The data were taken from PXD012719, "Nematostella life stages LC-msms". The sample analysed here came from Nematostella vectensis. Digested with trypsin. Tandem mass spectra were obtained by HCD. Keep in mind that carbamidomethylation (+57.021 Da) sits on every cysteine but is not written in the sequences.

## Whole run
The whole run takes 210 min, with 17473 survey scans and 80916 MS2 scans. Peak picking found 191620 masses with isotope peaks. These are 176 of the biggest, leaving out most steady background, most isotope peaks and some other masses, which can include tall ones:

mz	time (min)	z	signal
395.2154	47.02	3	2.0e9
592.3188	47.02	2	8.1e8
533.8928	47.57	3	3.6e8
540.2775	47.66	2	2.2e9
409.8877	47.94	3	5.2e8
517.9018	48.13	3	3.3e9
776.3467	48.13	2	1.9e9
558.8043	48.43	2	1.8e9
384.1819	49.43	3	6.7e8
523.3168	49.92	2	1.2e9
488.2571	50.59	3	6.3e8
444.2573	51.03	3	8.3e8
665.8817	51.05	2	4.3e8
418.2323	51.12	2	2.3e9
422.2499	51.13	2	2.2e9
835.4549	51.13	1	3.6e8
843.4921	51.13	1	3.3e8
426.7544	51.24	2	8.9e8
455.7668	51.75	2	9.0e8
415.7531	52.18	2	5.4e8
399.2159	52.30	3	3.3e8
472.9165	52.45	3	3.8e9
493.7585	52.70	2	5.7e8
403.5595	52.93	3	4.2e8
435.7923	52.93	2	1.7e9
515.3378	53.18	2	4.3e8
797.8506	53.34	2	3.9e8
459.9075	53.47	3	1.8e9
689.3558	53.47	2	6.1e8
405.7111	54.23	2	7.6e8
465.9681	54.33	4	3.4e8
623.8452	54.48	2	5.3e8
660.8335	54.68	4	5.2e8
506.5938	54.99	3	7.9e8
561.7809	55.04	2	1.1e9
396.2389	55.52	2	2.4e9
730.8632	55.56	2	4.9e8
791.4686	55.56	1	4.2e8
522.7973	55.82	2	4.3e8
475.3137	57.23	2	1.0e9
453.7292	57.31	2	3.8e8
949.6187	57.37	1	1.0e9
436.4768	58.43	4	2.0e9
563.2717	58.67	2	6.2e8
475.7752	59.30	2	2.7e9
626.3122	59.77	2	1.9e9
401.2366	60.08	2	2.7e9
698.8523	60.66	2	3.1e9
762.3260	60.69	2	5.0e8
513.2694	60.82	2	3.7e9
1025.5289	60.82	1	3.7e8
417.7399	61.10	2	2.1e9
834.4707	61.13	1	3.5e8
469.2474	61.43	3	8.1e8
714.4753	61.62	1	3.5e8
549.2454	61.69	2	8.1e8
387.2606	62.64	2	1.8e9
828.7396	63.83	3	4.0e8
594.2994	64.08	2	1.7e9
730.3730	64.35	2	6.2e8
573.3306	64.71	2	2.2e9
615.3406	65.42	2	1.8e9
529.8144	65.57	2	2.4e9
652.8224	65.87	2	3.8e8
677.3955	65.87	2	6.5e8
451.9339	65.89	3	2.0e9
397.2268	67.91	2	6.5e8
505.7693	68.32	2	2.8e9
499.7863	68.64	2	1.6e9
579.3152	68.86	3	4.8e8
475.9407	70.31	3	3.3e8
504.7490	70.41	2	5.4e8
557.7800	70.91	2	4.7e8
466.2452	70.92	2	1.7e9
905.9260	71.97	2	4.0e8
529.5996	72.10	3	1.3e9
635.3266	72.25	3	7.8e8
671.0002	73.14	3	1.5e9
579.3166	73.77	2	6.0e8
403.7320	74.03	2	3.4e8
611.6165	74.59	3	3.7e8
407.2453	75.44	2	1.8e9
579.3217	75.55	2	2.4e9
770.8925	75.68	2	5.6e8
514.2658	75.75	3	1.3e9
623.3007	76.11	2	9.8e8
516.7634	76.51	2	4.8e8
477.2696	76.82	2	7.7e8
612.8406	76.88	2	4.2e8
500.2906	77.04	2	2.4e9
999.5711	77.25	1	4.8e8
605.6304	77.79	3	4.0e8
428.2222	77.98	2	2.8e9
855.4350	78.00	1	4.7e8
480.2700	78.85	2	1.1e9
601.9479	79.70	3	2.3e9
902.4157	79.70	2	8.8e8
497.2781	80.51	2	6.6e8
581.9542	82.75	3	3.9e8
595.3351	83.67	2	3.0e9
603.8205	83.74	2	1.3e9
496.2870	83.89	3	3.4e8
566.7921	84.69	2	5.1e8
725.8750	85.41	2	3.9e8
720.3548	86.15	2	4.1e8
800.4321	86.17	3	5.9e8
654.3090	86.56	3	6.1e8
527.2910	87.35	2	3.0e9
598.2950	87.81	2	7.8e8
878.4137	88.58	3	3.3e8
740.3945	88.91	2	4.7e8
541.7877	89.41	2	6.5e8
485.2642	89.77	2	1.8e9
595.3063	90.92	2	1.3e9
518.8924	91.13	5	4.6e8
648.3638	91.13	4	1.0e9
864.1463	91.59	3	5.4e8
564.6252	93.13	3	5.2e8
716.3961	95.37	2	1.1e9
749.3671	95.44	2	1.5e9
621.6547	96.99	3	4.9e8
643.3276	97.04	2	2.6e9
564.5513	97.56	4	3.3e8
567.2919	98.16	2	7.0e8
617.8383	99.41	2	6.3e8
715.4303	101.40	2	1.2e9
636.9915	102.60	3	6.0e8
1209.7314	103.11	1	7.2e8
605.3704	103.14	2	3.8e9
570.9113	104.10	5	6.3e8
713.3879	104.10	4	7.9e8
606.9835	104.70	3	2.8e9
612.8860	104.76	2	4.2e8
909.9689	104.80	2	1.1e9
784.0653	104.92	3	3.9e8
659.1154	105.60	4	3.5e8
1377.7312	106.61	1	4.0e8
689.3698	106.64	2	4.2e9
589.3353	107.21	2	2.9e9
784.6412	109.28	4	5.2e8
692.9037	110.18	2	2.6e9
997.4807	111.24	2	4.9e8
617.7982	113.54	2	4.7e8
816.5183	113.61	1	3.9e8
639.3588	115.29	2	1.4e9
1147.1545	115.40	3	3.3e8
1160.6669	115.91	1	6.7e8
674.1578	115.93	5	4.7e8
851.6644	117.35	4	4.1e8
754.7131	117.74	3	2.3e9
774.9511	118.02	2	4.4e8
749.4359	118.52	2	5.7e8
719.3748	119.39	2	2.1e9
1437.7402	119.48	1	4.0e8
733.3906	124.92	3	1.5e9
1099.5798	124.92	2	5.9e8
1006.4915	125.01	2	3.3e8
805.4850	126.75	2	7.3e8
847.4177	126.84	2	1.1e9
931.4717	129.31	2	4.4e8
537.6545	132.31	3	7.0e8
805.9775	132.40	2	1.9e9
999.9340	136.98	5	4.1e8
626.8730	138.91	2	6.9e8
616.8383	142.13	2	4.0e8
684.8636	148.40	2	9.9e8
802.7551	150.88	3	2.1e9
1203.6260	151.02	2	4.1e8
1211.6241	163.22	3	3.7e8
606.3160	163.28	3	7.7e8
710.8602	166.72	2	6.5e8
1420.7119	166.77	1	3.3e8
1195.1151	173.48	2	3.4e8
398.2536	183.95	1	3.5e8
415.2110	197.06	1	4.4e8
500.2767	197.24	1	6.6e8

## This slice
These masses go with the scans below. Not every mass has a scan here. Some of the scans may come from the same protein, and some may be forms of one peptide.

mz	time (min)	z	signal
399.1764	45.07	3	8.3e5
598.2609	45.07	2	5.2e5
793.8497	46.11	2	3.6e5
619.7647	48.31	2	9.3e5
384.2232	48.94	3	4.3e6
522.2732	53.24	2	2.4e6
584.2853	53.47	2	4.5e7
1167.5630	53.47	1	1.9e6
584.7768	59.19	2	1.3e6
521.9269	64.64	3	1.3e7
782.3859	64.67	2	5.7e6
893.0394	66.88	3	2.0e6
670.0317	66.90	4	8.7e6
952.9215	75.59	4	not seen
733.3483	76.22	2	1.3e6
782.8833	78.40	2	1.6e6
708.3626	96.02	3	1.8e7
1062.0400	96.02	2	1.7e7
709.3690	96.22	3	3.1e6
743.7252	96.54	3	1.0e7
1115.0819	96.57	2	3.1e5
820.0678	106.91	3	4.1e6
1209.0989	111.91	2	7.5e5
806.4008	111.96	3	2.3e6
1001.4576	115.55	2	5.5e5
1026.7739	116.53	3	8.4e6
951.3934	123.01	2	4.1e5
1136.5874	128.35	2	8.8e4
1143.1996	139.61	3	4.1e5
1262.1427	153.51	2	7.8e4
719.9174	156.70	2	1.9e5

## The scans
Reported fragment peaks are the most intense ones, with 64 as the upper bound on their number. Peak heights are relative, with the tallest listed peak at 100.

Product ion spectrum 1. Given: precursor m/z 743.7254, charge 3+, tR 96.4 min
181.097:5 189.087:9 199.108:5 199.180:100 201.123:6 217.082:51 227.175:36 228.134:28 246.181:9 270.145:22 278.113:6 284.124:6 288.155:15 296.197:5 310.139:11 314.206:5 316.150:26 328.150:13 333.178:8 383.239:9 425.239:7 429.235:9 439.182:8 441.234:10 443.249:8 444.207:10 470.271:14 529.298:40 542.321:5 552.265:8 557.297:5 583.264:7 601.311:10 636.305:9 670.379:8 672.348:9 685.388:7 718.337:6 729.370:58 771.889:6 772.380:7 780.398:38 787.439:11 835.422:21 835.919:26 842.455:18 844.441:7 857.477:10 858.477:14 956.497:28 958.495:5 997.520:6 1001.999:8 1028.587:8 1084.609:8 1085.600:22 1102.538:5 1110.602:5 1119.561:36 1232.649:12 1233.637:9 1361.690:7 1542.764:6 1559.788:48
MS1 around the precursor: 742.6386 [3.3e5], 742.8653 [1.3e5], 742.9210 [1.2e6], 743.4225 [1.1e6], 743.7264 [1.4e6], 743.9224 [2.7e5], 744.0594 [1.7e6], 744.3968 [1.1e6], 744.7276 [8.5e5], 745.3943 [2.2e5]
Peak identities:
a2: 199.18
y7: 729.37
int. SE: 217.08
y14: 1559.79
y14++: 780.40
b2: 227.18
y10: 1119.56
int. VQ: 228.13
y9: 956.50
int. SEV: 316.15
y15-NH3++: 835.92
y15-H2O++: 835.42
y8: 842.46
y4: 470.27
int. PTE: 328.15
y11: 1232.65
int. PTE-H2O: 310.14
int. SEVQ: 444.21
int. PTEI: 441.23
y5: 601.31
int. ISEV: 429.24
y3: 383.24
int. SE-CO: 189.09
y6: 672.35
y2: 246.18
y18++: 1002.00
b4: 443.25
b6: 670.38
b4-H2O: 425.24
y12: 1361.69
int. YN: 278.11
y14-NH3++: 771.89
b9: 997.52
int. IS: 201.12
int. PTEIYN: 718.34
y14-NH3: 1542.76
b5: 542.32
int. PT-H2O: 181.10
y10-NH3: 1102.54
int. PT: 199.11
b10: 1110.60
b3: 314.21
b3-H2O: 296.20
Possible sequences:
- IISEVQPTEIYNLGAMSHVK (99%)
Protein: GDP-mannose 4,6-dehydratase (NEMVEDRAFT_v1g248392, A7T0R9)

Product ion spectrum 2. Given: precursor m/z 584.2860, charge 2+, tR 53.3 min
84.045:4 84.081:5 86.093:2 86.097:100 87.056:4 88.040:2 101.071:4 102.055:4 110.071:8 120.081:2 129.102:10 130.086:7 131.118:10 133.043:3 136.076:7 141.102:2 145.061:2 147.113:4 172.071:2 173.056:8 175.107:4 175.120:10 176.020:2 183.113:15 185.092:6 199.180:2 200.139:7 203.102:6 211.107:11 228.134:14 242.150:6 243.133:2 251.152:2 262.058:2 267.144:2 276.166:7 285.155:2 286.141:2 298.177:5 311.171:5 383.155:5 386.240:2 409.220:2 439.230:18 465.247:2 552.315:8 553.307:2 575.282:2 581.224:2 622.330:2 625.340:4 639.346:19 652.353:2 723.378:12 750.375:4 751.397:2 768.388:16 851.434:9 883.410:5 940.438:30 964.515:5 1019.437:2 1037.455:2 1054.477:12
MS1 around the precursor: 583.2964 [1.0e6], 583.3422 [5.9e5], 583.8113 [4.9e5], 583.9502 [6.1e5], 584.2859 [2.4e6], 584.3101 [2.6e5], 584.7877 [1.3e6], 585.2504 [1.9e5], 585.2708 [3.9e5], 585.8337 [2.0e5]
Peak identities:
immonium L/I: 86.10
y8: 940.44
y5: 639.35
y3: 439.23
y6: 768.39
b2: 228.13
y9: 1054.48
b2-NH3: 211.11
y1: 175.12
y4: 552.32
int. GD: 173.06
immonium Y: 136.08
a2: 200.14
y2: 276.17
y5-H2O++: 311.17
b4-NH3: 383.16
y7: 883.41
immonium E-H2O: 84.05
y6-H2O: 750.38
immonium E: 102.06
immonium N: 87.06
int. NG: 172.07
b3: 285.16
int. GD-CO: 145.06
y9-NH3: 1037.46
precursor-H2O++: 575.28
b3-H2O: 267.14
immonium D: 88.04
Possible sequences:
- LNGDESIYTR (99%)
Protein: Protein DD3-3 (NEMVEDRAFT_v1g237252, A7SGR6)

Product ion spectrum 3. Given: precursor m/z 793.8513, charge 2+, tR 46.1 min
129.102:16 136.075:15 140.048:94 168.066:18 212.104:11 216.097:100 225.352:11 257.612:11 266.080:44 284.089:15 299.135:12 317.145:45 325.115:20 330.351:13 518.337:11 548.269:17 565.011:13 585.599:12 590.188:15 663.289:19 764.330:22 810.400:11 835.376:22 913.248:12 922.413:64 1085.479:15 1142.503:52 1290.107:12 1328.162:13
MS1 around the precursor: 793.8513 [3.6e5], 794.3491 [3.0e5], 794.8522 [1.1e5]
Peak identities:
b2: 216.10
y9: 922.41
y11: 1142.50
b3: 317.15
y8: 835.38
y7: 764.33
y6: 663.29
y5: 548.27
y10: 1085.48
immonium Y: 136.08
b3-H2O: 299.14
Possible sequences:
- TNTQGYSATDKGSQE (99%)
Protein: Protein DD3-3 (NEMVEDRAFT_v1g237252, A7SGR6)

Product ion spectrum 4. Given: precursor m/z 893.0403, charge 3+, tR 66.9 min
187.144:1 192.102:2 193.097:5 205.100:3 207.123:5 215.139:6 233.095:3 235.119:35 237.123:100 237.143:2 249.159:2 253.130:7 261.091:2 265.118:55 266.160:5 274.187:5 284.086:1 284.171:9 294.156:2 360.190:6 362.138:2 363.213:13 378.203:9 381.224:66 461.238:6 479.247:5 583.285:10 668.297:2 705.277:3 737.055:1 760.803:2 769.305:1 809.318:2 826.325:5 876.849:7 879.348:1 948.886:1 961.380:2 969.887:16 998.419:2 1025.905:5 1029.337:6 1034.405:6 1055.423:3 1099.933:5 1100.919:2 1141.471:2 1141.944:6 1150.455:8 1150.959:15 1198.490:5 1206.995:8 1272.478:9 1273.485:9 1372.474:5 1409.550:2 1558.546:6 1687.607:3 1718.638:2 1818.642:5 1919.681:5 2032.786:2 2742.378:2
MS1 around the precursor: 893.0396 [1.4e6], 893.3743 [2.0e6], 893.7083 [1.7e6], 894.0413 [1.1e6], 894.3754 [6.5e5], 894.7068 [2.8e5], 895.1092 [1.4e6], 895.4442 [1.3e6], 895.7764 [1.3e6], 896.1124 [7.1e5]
Peak identities:
a2: 237.12
y3: 381.22
b2: 265.12
int. PH: 235.12
y17++: 969.89
y20++ 13C: 1150.96
y3-H2O: 363.21
y5: 583.29
y2: 284.17
y12 13C: 1273.49
b3: 378.20
y12: 1272.48
y20++: 1150.46
y21++: 1207.00
y16++: 876.85
b4-H2O: 461.24
y18++: 1034.41
int. LT: 215.14
y20-NH3++: 1141.94
b3-H2O: 360.19
b4: 479.25
y21-NH3++: 1198.49
y2-H2O: 266.16
int. PH-CO: 207.12
y19++: 1099.93
y18-NH3++: 1025.91
y15++: 826.33
y10: 1055.42
int. TM-CO: 205.10
y13++: 705.28
int. TM: 233.10
int. TME: 362.14
y17-NH3++: 961.38
int. ME: 261.09
y9: 998.42
y13: 1409.55
y14-NH3++: 760.80
y14++: 769.31
int. LT-CO: 187.14
Possible sequences:
- TYLTMEWTNQHGCGGNEDSDPHK (99%)
Protein: Protein DD3-3 (NEMVEDRAFT_v1g237252, A7SGR6)

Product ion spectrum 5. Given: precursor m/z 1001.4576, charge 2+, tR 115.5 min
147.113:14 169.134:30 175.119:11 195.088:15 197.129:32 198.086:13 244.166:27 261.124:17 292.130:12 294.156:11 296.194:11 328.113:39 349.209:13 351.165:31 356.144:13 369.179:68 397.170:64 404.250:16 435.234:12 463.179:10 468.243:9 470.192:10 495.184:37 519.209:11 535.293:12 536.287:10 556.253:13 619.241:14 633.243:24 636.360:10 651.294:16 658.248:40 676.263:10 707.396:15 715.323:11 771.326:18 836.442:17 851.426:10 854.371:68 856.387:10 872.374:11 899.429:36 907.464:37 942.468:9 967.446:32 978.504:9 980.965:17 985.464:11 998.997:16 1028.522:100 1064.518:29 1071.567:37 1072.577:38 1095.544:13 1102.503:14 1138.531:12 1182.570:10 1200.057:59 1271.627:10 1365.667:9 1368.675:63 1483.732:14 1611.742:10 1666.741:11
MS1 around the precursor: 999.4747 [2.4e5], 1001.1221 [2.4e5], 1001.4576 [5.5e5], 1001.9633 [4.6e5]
Peak identities: nothing assigned
Possible sequences: none found

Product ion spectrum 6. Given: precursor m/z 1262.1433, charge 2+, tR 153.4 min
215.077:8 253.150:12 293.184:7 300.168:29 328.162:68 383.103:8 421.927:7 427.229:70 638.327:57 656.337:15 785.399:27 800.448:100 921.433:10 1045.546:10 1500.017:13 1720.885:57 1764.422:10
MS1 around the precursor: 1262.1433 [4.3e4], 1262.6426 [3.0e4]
Peak identities:
y7: 800.45
b4: 427.23
b3: 328.16
b6-H2O: 638.33
y15: 1720.89
a3: 300.17
b7-H2O: 785.40
b6: 656.34
b2: 215.08
Possible sequences:
- (carb)-GNIVQTFPAVEYDFVPNDLTIK (40%)
Protein: Protein DD3-3 (NEMVEDRAFT_v1g237252, A7SGR6), if the peptide is right

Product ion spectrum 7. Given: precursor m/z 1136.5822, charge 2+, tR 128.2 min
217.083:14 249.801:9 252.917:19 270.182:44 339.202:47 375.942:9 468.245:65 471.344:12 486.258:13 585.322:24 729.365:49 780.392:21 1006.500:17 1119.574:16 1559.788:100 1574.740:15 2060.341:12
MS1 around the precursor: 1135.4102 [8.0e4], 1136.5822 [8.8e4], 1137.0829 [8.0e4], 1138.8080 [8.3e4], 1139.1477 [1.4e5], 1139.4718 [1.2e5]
Peak identities:
y14: 1559.79
b4-H2O: 468.25
y7: 729.37
b3-H2O: 339.20
b2: 270.18
b5: 585.32
y14++: 780.39
y10: 1119.57
int. SE: 217.08
b4: 486.26
Possible sequences:
- (carb)-IISEVQPTEIYNLGAMSHVK (40%)
Protein: GDP-mannose 4,6-dehydratase (NEMVEDRAFT_v1g248392, A7T0R9), if the peptide is right

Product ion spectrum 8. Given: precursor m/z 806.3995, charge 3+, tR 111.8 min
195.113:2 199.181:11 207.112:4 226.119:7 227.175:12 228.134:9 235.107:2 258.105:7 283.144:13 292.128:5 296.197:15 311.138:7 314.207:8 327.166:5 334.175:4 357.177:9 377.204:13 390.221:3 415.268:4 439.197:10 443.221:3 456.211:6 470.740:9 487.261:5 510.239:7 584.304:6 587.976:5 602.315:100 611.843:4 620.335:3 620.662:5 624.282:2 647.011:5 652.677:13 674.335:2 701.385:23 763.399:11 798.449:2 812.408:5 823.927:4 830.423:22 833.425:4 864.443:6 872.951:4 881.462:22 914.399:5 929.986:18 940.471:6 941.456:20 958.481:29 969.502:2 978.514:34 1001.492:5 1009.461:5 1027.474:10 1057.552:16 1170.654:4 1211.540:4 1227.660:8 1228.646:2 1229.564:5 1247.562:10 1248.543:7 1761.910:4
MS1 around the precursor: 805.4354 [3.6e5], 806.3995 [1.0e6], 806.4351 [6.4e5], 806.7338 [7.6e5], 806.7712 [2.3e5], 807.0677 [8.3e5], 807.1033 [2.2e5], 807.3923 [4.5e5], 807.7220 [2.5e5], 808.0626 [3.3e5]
Peak identities:
y5: 602.32
y8: 958.48
y6: 701.39
y7: 830.42
y8-NH3: 941.46
y9: 1057.55
a2: 283.14
y3: 377.20
b9: 1027.47
b3: 439.20
b11: 1247.56
int. VQ: 228.13
y8-H2O++: 470.74
int. VQE: 357.18
y11: 1227.66
int. PQ: 226.12
b2: 311.14
b4: 510.24
y8-H2O: 940.47
y5-H2O: 584.30
int. PQTE: 456.21
b9-H2O: 1009.46
y7-H2O: 812.41
b11-H2O: 1229.56
int. YQ: 292.13
int. PQT: 327.17
b8: 914.40
int. LYG: 334.18
y10: 1170.65
Possible sequences:
- FYQASTSELYGLVQEVPQTEK (99%)
Protein: GDP-mannose 4,6-dehydratase (NEMVEDRAFT_v1g248392, A7T0R9)

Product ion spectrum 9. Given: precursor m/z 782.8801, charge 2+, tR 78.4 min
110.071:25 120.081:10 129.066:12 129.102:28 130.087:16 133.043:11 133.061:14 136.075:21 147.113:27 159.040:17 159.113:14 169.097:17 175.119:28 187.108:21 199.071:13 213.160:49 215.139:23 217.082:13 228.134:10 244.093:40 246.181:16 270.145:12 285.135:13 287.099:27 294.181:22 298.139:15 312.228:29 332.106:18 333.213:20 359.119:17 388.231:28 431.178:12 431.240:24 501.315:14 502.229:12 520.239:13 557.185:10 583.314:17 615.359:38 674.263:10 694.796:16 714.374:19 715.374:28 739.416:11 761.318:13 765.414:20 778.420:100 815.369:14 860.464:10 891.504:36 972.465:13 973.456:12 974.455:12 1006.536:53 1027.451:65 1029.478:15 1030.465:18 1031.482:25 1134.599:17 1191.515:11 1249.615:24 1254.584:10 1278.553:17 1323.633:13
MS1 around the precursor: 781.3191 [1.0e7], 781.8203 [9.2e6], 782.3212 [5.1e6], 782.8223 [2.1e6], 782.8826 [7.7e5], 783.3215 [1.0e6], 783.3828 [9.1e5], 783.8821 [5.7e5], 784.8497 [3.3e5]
Peak identities:
y6: 778.42
y8: 1006.54
y5: 615.36
y7: 891.50
y1: 175.12
y3: 388.23
y10: 1249.62
b2: 187.11
immonium Y: 136.08
y9: 1134.60
int. DQD: 359.12
b2-H2O: 169.10
b3-H2O: 298.14
a2: 159.11
y4: 501.32
int. QDIY: 520.24
b4: 431.18
b6: 674.26
Possible sequences:
- VSEDQDIYNLNVR (99%)
Protein: Protein DD3-3 (NEMVEDRAFT_v1g237252, A7SGR6)

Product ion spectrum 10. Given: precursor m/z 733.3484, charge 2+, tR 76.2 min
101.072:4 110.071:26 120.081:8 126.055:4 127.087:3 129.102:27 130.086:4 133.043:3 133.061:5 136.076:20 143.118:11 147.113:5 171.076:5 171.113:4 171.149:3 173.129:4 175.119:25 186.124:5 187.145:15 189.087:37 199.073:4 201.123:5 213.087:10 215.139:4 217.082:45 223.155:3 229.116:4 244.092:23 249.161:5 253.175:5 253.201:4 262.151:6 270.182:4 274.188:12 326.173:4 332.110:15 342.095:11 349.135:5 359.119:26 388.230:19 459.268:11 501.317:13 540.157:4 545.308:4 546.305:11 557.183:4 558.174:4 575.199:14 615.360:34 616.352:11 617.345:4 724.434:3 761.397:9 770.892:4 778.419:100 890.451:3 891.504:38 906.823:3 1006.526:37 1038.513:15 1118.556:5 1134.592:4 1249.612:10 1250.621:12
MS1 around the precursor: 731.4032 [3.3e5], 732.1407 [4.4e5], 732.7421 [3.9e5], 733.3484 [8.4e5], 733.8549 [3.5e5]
Against scan 9, this peptide measures about 99.06 Da lighter. Recurring here: that scan's y3, y4, y5, y6, y7, y8, y9 and y10. Moved by the same mass: that scan's b4 to 332.11 (b3 here), b6 to 575.20 (b5 here).
Peak identities:
y6: 778.42
b2: 217.08
y7: 891.50
y8: 1006.53
a2: 189.09
y5: 615.36
int. DQD: 359.12
y1: 175.12
int. DQ: 244.09
immonium Y: 136.08
y3: 388.23
b3: 332.11
b5: 575.20
y4: 501.32
y2: 274.19
y10 13C: 1250.62
y10: 1249.61
y6-NH3: 761.40
int. DI-CO: 201.12
immonium Q: 101.07
y9: 1134.59
b5-H2O: 557.18
b2-H2O: 199.07
b5-NH3: 558.17
int. DI: 229.12
Possible sequences:
- SEDQDIYNLNVR (99%)
Protein: Protein DD3-3 (NEMVEDRAFT_v1g237252, A7SGR6)

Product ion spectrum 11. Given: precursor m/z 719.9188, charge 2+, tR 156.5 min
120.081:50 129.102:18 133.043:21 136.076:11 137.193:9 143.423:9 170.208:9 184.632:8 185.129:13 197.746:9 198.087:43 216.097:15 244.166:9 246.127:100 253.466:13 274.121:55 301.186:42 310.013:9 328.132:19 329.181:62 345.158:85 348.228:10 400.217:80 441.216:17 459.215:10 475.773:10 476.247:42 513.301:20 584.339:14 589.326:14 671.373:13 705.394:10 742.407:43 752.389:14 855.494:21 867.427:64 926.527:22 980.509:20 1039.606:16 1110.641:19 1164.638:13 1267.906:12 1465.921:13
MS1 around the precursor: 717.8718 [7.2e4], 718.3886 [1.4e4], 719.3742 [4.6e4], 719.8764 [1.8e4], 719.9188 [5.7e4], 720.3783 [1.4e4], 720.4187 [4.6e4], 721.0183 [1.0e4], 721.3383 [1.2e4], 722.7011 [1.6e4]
Peak identities:
b4: 400.22
b3: 329.18
y7: 742.41
b2-H2O: 198.09
y3: 301.19
y9: 926.53
y8: 855.49
b5: 513.30
y11: 1110.64
y1-H2O: 129.10
y10: 1039.61
b2: 216.10
b6: 584.34
y6: 671.37
y2: 244.17
Possible sequences:
- (carb)-TALALAIAQELGPK (90%)
Protein: RuvB-like helicase (NEMVEDRAFT_v1g186514, A7S760)

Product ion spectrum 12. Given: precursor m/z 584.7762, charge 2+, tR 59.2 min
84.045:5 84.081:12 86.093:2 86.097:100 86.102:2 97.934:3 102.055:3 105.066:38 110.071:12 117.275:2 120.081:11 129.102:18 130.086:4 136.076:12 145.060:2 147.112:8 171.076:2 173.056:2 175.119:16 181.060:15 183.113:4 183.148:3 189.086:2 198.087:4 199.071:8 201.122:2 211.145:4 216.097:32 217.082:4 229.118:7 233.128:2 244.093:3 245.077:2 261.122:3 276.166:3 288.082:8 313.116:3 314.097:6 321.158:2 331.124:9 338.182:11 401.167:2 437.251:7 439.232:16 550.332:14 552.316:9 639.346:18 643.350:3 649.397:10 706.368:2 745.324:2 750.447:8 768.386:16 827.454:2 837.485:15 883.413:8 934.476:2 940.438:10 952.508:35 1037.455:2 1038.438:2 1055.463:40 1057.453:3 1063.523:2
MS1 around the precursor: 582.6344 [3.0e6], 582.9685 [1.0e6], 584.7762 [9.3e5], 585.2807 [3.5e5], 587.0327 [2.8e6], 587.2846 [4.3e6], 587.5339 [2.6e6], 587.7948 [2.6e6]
Relative to scan 2, this peptide measures about 0.98 Da heavier. Recurring here: that scan's y1, y2, y3, y4, y5, y6, y7 and y8. Moved by the same mass: scan 2's b2 to 229.12, y9 to 1055.46.
Peak identities:
immonium L/I: 86.10
y9: 1055.46
y5: 639.35
y3: 439.23
y1: 175.12
y6: 768.39
immonium Y: 136.08
y8: 940.44
y4: 552.32
int. N(deam)GD: 288.08
int. ES-H2O: 199.07
y7: 883.41
b2: 229.12
immonium E-H2O: 84.05
int. ES: 217.08
y2: 276.17
immonium E: 102.06
y9-H2O: 1037.46
y9-NH3: 1038.44
int. ES-CO: 189.09
int. N(deam)G-CO: 145.06
int. DE: 245.08
int. N(deam)G: 173.06
b4: 401.17
a2: 201.12
Possible sequences:
- LN(deam)GDESIYTR (99%)
Protein: Protein DD3-3 (NEMVEDRAFT_v1g237252, A7SGR6)

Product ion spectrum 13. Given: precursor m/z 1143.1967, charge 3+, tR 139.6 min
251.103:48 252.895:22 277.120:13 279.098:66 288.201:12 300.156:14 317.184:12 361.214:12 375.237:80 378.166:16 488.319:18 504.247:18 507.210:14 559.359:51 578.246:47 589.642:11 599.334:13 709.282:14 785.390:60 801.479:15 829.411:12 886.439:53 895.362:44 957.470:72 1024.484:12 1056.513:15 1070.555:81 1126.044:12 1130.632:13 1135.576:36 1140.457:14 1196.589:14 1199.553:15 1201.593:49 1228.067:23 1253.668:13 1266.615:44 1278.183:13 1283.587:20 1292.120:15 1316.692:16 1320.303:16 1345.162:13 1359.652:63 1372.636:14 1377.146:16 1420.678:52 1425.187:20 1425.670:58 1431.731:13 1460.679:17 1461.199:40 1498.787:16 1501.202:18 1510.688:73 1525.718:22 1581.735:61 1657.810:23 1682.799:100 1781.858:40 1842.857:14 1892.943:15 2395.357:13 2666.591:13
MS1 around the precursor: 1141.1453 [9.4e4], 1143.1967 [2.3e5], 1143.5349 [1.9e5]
Peak identities:
y10: 1070.56
y9: 957.47
b2: 279.10
y23++: 1359.65
y7: 785.39
y8: 886.44
a2: 251.10
b5: 578.25
y22++: 1266.62
b7: 895.36
y20++: 1135.58
y15: 1657.81
y24++: 1425.19
y25++: 1460.68
b3: 378.17
y12: 1316.69
b6: 709.28
int. VEA: 300.16
b4: 507.21
y13: 1431.73
y5: 599.33
y15++: 829.41
y3: 361.21
Possible sequences:
- DYVEAMWMMLQQDKPEDFVIATGETHSVR via the M+1 peak (99%)
Protein: GDP-mannose 4,6-dehydratase (NEMVEDRAFT_v1g248392, A7T0R9)

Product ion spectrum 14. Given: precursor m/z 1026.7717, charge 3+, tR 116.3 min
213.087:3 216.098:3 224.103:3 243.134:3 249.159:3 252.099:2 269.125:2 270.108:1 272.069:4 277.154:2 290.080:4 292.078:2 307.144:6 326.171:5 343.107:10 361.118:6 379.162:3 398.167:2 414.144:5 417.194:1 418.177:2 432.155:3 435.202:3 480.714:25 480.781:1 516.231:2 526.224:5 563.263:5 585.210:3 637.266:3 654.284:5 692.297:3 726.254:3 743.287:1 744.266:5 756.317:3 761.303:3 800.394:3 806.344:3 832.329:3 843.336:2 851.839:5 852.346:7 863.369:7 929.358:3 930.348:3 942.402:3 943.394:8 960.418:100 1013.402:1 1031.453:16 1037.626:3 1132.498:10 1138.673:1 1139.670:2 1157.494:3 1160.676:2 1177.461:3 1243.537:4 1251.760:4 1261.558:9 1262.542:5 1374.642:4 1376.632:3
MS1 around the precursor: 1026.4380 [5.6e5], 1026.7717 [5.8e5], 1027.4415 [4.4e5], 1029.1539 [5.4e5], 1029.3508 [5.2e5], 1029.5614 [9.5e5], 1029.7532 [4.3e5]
Peak identities:
y8: 960.42
y8++: 480.71
y9: 1031.45
y10: 1132.50
b3-H2O: 343.11
y11: 1261.56
y8-NH3: 943.39
y7: 863.37
y2: 307.14
b3: 361.12
y4: 563.26
b4-H2O: 414.14
int. PGNEQ: 526.22
b8-NH3: 744.27
int. PGNEQQ: 654.28
b2-H2O: 272.07
y12: 1374.64
b2: 290.08
y11-H2O: 1243.54
b6-H2O: 585.21
b11: 1177.46
b4: 432.16
y3: 435.20
y8-H2O: 942.40
y6: 806.34
int. TNY: 379.16
int. YL-CO: 249.16
y5: 692.30
int. TN: 216.10
b9-H2O: 929.36
int. LE: 243.13
b9-NH3: 930.35
y9++: 516.23
int. PGN: 269.13
y3-NH3: 418.18
int. YL: 277.15
int. PGNE: 398.17
y3-H2O: 417.19
b8-H2O: 743.29
Possible sequences:
- ECAANGGTWTEFTNYLETAPGNEQQCK via the M+2 peak (80%)
- ECAANGGTWTEFTN(deam)YLETAPGNEQQCK via the M+1 peak (15%)
A deamidated peptide is hard to tell from a heavier isotope of the unmodified one.
Protein: Protein DD3-3 (NEMVEDRAFT_v1g237252, A7SGR6)

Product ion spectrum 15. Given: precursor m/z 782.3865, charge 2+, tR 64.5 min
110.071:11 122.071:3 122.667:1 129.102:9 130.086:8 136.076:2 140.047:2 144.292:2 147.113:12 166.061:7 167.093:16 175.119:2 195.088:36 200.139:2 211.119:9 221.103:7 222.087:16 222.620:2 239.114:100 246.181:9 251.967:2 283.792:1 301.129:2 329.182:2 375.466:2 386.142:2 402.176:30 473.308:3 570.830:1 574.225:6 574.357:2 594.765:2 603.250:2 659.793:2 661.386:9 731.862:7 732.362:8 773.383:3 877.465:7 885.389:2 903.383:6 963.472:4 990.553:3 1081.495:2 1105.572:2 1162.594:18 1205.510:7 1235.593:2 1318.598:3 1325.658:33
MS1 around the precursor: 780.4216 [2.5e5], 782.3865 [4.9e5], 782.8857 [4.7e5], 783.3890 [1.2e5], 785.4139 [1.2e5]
Peak identities:
b2: 239.11
y12: 1325.66
b3: 402.18
y11: 1162.59
y1: 147.11
immonium H: 110.07
y2: 246.18
y1-H2O: 129.10
y6: 661.39
a2: 211.12
y13++ 13C: 732.36
y1-NH3: 130.09
y13++: 731.86
b11: 1205.51
y8: 877.47
b2-H2O: 221.10
b5: 574.23
b8: 903.38
y9: 990.55
b12: 1318.60
y4: 473.31
precursor-H2O++: 773.38
b11++: 603.25
int. TNL: 329.18
y10: 1105.57
y5: 574.36
int. HY: 301.13
b12++: 659.79
immonium Y: 136.08
Possible sequences:
- THYGDLTDSTNLVK (99%)
Protein: GDP-mannose 4,6-dehydratase (NEMVEDRAFT_v1g248392, A7T0R9)

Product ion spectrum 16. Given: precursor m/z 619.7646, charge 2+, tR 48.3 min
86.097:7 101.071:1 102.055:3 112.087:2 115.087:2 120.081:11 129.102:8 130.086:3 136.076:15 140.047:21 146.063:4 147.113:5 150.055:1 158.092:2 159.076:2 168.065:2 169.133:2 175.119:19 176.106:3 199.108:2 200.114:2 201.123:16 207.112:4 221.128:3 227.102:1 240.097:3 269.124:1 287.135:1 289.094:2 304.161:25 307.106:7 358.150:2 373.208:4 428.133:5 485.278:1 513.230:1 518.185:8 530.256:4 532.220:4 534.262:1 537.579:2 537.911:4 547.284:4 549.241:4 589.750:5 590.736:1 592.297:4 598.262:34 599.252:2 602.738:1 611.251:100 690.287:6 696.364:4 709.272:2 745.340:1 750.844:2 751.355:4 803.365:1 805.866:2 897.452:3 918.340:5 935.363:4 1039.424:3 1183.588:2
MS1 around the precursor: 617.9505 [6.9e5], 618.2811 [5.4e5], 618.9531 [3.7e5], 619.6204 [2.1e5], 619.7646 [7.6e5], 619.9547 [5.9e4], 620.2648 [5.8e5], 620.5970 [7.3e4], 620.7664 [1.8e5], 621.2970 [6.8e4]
Peak identities:
precursor-NH3++: 611.25
y2: 304.16
y1: 175.12
immonium Y: 136.08
y5: 690.29
b7-NH3: 918.34
b7: 935.36
y4: 530.26
b4-NH3: 532.22
b4: 549.24
immonium E: 102.06
b5: 709.27
b1: 200.11
y1-NH3: 158.09
int. PE-CO: 199.11
immonium R-NH3: 112.09
int. PE: 227.10
y2-NH3: 287.14
y4-NH3: 513.23
Possible sequences:
- (carb)-RGYECPEER (85%)
Protein: Protein DD3-3 (NEMVEDRAFT_v1g237252, A7SGR6)

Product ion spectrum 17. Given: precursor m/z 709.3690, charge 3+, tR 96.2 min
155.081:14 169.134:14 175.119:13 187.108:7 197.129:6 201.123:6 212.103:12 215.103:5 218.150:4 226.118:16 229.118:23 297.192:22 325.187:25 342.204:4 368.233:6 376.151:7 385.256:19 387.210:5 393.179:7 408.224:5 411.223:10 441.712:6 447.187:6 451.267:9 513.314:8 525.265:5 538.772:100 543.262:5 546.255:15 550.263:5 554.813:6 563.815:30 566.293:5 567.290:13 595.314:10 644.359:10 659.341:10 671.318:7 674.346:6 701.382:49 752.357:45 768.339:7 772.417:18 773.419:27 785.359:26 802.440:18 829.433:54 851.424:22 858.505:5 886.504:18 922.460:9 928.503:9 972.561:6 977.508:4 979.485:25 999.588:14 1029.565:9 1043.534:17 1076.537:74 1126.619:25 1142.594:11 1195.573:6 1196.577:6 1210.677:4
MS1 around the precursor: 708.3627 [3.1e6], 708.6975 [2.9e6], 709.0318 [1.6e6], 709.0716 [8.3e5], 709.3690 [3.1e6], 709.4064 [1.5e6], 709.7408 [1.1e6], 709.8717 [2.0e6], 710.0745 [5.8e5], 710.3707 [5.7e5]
Peak identities:
y8: 829.43
y6: 701.38
y7 13C: 773.42
b7: 785.36
int. PVQ: 325.19
y3: 385.26
y7: 772.42
y10: 1043.53
int. PVQQN: 567.29
y1: 175.12
y11: 1142.59
int. PVVD: 411.22
y5: 644.36
y9: 928.50
y4: 513.31
b7-NH3: 768.34
b6: 671.32
b11 13C: 1196.58
y3-NH3: 368.23
b11: 1195.57
b5: 543.26
Possible sequences:
- MSPVQQNPVVDVGAGMQPLR via the M+3 peak (99%)
Protein: Protein DD3-3 (NEMVEDRAFT_v1g237252, A7SGR6)

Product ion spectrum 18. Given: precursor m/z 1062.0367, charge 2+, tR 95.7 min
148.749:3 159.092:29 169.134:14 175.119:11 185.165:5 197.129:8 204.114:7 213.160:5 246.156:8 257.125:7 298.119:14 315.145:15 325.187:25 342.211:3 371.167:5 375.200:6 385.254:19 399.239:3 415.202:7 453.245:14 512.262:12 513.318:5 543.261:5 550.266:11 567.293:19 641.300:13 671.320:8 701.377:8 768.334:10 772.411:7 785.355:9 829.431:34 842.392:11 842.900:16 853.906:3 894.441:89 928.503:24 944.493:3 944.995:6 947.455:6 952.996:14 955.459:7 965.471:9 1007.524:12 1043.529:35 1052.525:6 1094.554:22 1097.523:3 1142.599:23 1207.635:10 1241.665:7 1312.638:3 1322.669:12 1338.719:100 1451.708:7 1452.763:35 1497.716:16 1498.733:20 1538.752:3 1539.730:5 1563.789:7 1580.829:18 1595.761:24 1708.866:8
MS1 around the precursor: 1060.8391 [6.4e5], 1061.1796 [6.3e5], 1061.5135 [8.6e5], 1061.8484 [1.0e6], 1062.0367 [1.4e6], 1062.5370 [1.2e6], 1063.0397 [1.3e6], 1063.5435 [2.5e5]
Peak identities:
y13: 1338.72
y10: 1043.53
y14: 1452.76
y8: 829.43
int. PVQ: 325.19
y9: 928.50
y11: 1142.60
y3: 385.25
y15: 1580.83
int. PVQQ: 453.25
b3-H2O: 298.12
int. PV-CO: 169.13
y18++: 953.00
y1: 175.12
b7-NH3: 768.33
b7: 785.36
int. PV: 197.13
y6: 701.38
y16: 1708.87
b6: 671.32
int. QQ: 257.13
y12: 1241.67
b4: 415.20
y15-NH3: 1563.79
y7: 772.41
y18-NH3++ 13C: 945.00
int. QQN: 371.17
y4: 513.32
b5: 543.26
y18-NH3++: 944.49
Possible sequences:
- MSPVQQNPVVDVGAGMQPLR (99%)
Protein: Protein DD3-3 (NEMVEDRAFT_v1g237252, A7SGR6)

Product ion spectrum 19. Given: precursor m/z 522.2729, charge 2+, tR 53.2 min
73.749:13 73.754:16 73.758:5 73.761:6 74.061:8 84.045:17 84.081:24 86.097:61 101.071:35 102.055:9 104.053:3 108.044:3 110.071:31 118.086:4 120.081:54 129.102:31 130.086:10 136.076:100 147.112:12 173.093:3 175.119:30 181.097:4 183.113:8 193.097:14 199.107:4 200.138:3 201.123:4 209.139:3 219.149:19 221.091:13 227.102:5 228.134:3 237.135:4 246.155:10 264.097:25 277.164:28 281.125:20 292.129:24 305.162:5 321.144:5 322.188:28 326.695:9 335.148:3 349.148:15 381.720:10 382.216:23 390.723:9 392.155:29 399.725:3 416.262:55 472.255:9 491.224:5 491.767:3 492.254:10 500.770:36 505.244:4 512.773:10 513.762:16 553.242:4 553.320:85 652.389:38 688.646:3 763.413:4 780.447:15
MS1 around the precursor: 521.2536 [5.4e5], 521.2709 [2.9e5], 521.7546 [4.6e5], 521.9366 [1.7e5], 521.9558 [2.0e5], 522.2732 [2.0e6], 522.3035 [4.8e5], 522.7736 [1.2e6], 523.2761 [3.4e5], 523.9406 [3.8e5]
Peak identities:
immonium Y: 136.08
y5: 553.32
immonium L/I: 86.10
y4: 416.26
y6: 652.39
immonium Q: 101.07
immonium H: 110.07
y1: 175.12
b3: 392.16
y5++: 277.16
b2: 264.10
int. YQ: 292.13
y7-NH3++: 382.22
immonium Q-NH3: 84.05
precursor-NH3++: 513.76
y7: 780.45
y2: 246.16
y8++: 472.26
y6++: 326.70
y7++: 390.72
b4: 491.22
int. VH: 237.14
y7-NH3: 763.41
int. QV: 228.13
int. VH-CO: 209.14
int. QV-CO: 200.14
Possible sequences:
- (carb)-GYQVHGIAR (85%)
Protein: GDP-mannose 4,6-dehydratase (NEMVEDRAFT_v1g248392, A7T0R9)

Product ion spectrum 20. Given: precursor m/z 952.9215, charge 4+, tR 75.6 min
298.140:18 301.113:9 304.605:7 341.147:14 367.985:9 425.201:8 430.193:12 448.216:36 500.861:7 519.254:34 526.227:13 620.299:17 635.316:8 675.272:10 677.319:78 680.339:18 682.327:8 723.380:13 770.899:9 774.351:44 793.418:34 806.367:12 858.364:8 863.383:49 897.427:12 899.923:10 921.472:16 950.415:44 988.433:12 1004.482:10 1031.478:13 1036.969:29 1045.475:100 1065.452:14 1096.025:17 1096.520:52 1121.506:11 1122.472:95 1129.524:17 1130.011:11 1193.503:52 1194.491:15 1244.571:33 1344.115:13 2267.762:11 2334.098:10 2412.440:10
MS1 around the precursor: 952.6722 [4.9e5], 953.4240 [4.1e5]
Peak identities:
b19++: 1045.48
y12: 1122.47
y7: 677.32
y13: 1193.50
y9: 863.38
y10: 950.42
y4: 448.22
b7: 793.42
y5: 519.25
b19-NH3++: 1036.97
b6: 680.34
b21++: 1129.52
y6: 620.30
b8: 921.47
y11: 1065.45
int. PAGD: 341.15
int. PAGDGQ: 526.23
y8: 806.37
b4: 430.19
int. DGQ: 301.11
Possible sequences:
- SNDLLHIQWTGSNSHNNGNPAGDGQAGDSGEGTAGTDR via the M+1 peak (85%)
Protein: Protein DD3-3 (NEMVEDRAFT_v1g237252, A7SGR6)

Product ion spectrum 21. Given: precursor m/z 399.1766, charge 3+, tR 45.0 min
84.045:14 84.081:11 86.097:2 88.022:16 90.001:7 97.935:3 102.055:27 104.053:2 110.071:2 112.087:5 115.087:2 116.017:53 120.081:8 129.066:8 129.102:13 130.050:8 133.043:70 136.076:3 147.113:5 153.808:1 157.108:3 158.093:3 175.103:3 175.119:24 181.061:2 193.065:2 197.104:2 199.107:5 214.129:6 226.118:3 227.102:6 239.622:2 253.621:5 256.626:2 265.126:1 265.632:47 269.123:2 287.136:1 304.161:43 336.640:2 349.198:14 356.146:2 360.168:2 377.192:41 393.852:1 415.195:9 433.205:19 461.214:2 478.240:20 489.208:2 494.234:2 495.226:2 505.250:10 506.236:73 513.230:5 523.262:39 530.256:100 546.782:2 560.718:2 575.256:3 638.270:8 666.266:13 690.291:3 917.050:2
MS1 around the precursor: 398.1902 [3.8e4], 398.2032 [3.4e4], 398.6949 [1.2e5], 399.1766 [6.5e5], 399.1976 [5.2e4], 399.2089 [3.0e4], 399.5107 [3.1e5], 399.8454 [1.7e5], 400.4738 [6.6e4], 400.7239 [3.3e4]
Relative to scan 16, the neutral mass is about 43.01 Da lighter. Recurring here: scan 16's y1, y2, y4 and y5. Moved by the same mass: that scan's b4 to 506.24, b5 to 666.27.
Peak identities:
y4: 530.26
b4: 506.24
immonium C(cam): 133.04
y4++: 265.63
y2: 304.16
b3: 377.19
immonium E: 102.06
y1: 175.12
a4: 478.24
y3: 433.21
immonium E-H2O: 84.05
a3: 349.20
b5: 666.27
y3-H2O: 415.20
a5: 638.27
int. PE: 227.10
b2: 214.13
int. PE-CO: 199.11
b4++: 253.62
y4-NH3: 513.23
immonium R-NH3: 112.09
y1-H2O: 157.11
immonium Y: 136.08
y1-NH3: 158.09
y5: 690.29
b2-NH3: 197.10
int. PEE: 356.15
b3-NH3: 360.17
b4-NH3: 489.21
y4-H2O++: 256.63
y5-H2O++: 336.64
y2-NH3: 287.14
Possible sequences:
- RGYECPEER (99%)
Protein: Protein DD3-3 (NEMVEDRAFT_v1g237252, A7SGR6)

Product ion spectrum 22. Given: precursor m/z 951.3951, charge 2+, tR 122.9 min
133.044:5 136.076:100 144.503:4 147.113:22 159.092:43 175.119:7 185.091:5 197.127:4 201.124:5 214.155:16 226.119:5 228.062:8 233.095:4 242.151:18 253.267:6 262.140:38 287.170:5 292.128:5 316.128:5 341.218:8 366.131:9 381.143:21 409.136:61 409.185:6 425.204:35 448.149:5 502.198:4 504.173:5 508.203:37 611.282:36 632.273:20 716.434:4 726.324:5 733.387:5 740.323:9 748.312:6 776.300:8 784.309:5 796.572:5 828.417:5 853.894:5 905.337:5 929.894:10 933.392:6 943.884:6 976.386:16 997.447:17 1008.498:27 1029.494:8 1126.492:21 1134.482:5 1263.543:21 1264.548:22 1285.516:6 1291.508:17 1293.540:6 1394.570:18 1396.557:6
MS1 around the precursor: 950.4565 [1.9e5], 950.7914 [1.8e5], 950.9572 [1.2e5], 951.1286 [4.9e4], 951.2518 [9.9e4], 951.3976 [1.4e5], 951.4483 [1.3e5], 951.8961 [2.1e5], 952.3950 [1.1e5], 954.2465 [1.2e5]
Peak identities:
immonium Y: 136.08
b3: 409.14
immonium W: 159.09
y2: 262.14
b4: 508.20
y4: 611.28
y3: 425.20
y1: 147.11
y9 13C: 1264.55
y9: 1263.54
y8: 1126.49
a3: 381.14
y9++: 632.27
y10: 1394.57
b10: 1291.51
y7: 997.45
b8: 976.39
y5: 740.32
b2-H2O: 228.06
b6: 776.30
a6: 748.31
b7: 905.34
int. WE: 316.13
Possible sequences:
- (carb)-SDYVMHEAWEWYDK (90%)
Protein: Protein DD3-3 (NEMVEDRAFT_v1g237252, A7SGR6)

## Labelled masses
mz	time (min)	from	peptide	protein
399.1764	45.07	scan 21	RGYECPEER	Protein DD3-3 (A7SGR6)
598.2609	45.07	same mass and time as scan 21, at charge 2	RGYECPEER	Protein DD3-3 (A7SGR6)
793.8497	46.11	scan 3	TNTQGYSATDKGSQE	Protein DD3-3 (A7SGR6)
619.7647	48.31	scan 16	(carb)-RGYECPEER	Protein DD3-3 (A7SGR6)
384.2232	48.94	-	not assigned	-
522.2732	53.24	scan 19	(carb)-GYQVHGIAR	GDP-mannose 4,6-dehydratase (A7T0R9)
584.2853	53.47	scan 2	LNGDESIYTR	Protein DD3-3 (A7SGR6)
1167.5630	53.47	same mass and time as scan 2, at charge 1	LNGDESIYTR	Protein DD3-3 (A7SGR6)
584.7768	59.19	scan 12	LN(deam)GDESIYTR	Protein DD3-3 (A7SGR6)
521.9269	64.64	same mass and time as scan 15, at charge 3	THYGDLTDSTNLVK	GDP-mannose 4,6-dehydratase (A7T0R9)
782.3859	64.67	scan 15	THYGDLTDSTNLVK	GDP-mannose 4,6-dehydratase (A7T0R9)
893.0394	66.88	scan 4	TYLTMEWTNQHGCGGNEDSDPHK	Protein DD3-3 (A7SGR6)
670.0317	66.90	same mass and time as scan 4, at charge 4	TYLTMEWTNQHGCGGNEDSDPHK	Protein DD3-3 (A7SGR6)
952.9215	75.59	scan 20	SNDLLHIQWTGSNSHNNGNPAGDGQAGDSGEGTAGTDR via the M+1 peak	Protein DD3-3 (A7SGR6)
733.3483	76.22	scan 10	SEDQDIYNLNVR	Protein DD3-3 (A7SGR6)
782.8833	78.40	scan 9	VSEDQDIYNLNVR	Protein DD3-3 (A7SGR6)
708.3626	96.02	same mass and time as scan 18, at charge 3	MSPVQQNPVVDVGAGMQPLR	Protein DD3-3 (A7SGR6)
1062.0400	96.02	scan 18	MSPVQQNPVVDVGAGMQPLR	Protein DD3-3 (A7SGR6)
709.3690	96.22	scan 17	MSPVQQNPVVDVGAGMQPLR via the M+3 peak	Protein DD3-3 (A7SGR6)
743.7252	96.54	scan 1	IISEVQPTEIYNLGAMSHVK	GDP-mannose 4,6-dehydratase (A7T0R9)
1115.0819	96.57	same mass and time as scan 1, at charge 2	IISEVQPTEIYNLGAMSHVK	GDP-mannose 4,6-dehydratase (A7T0R9)
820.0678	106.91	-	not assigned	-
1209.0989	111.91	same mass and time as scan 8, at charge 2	FYQASTSELYGLVQEVPQTEK	GDP-mannose 4,6-dehydratase (A7T0R9)
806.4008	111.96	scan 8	FYQASTSELYGLVQEVPQTEK	GDP-mannose 4,6-dehydratase (A7T0R9)
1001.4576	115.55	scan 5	not assigned	-
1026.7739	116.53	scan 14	ECAANGGTWTEFTNYLETAPGNEQQCK via the M+2 peak (uncertain)	Protein DD3-3 (A7SGR6)
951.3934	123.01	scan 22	(carb)-SDYVMHEAWEWYDK	Protein DD3-3 (A7SGR6)
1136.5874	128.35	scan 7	(carb)-IISEVQPTEIYNLGAMSHVK (only a guess)	GDP-mannose 4,6-dehydratase (A7T0R9), if the peptide is right
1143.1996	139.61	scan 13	DYVEAMWMMLQQDKPEDFVIATGETHSVR via the M+1 peak	GDP-mannose 4,6-dehydratase (A7T0R9)
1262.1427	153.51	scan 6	(carb)-GNIVQTFPAVEYDFVPNDLTIK (only a guess)	Protein DD3-3 (A7SGR6), if the peptide is right
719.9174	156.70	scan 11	(carb)-TALALAIAQELGPK	RuvB-like helicase (A7S760)

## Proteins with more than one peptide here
- Scans 1, 8, 13, 15 and 19: 5 peptides of GDP-mannose 4,6-dehydratase (NEMVEDRAFT_v1g248392, A7T0R9). These scans cover residues 33-41, 68-101, 136-156 and 240-268 of its 358 residues. Scan 7 may belong here too.
- Scans 2, 3, 4, 9, 10, 12, 14, 16, 17, 18, 20, 21 and 22: 10 peptides of Protein DD3-3 (NEMVEDRAFT_v1g237252, A7SGR6). These scans cover residues 87-109, 138-152, 167-180, 197-206, 214-222, 282-308, 404-423, 451-463 and 489-526 of its 647 residues. Scan 6 may belong here too.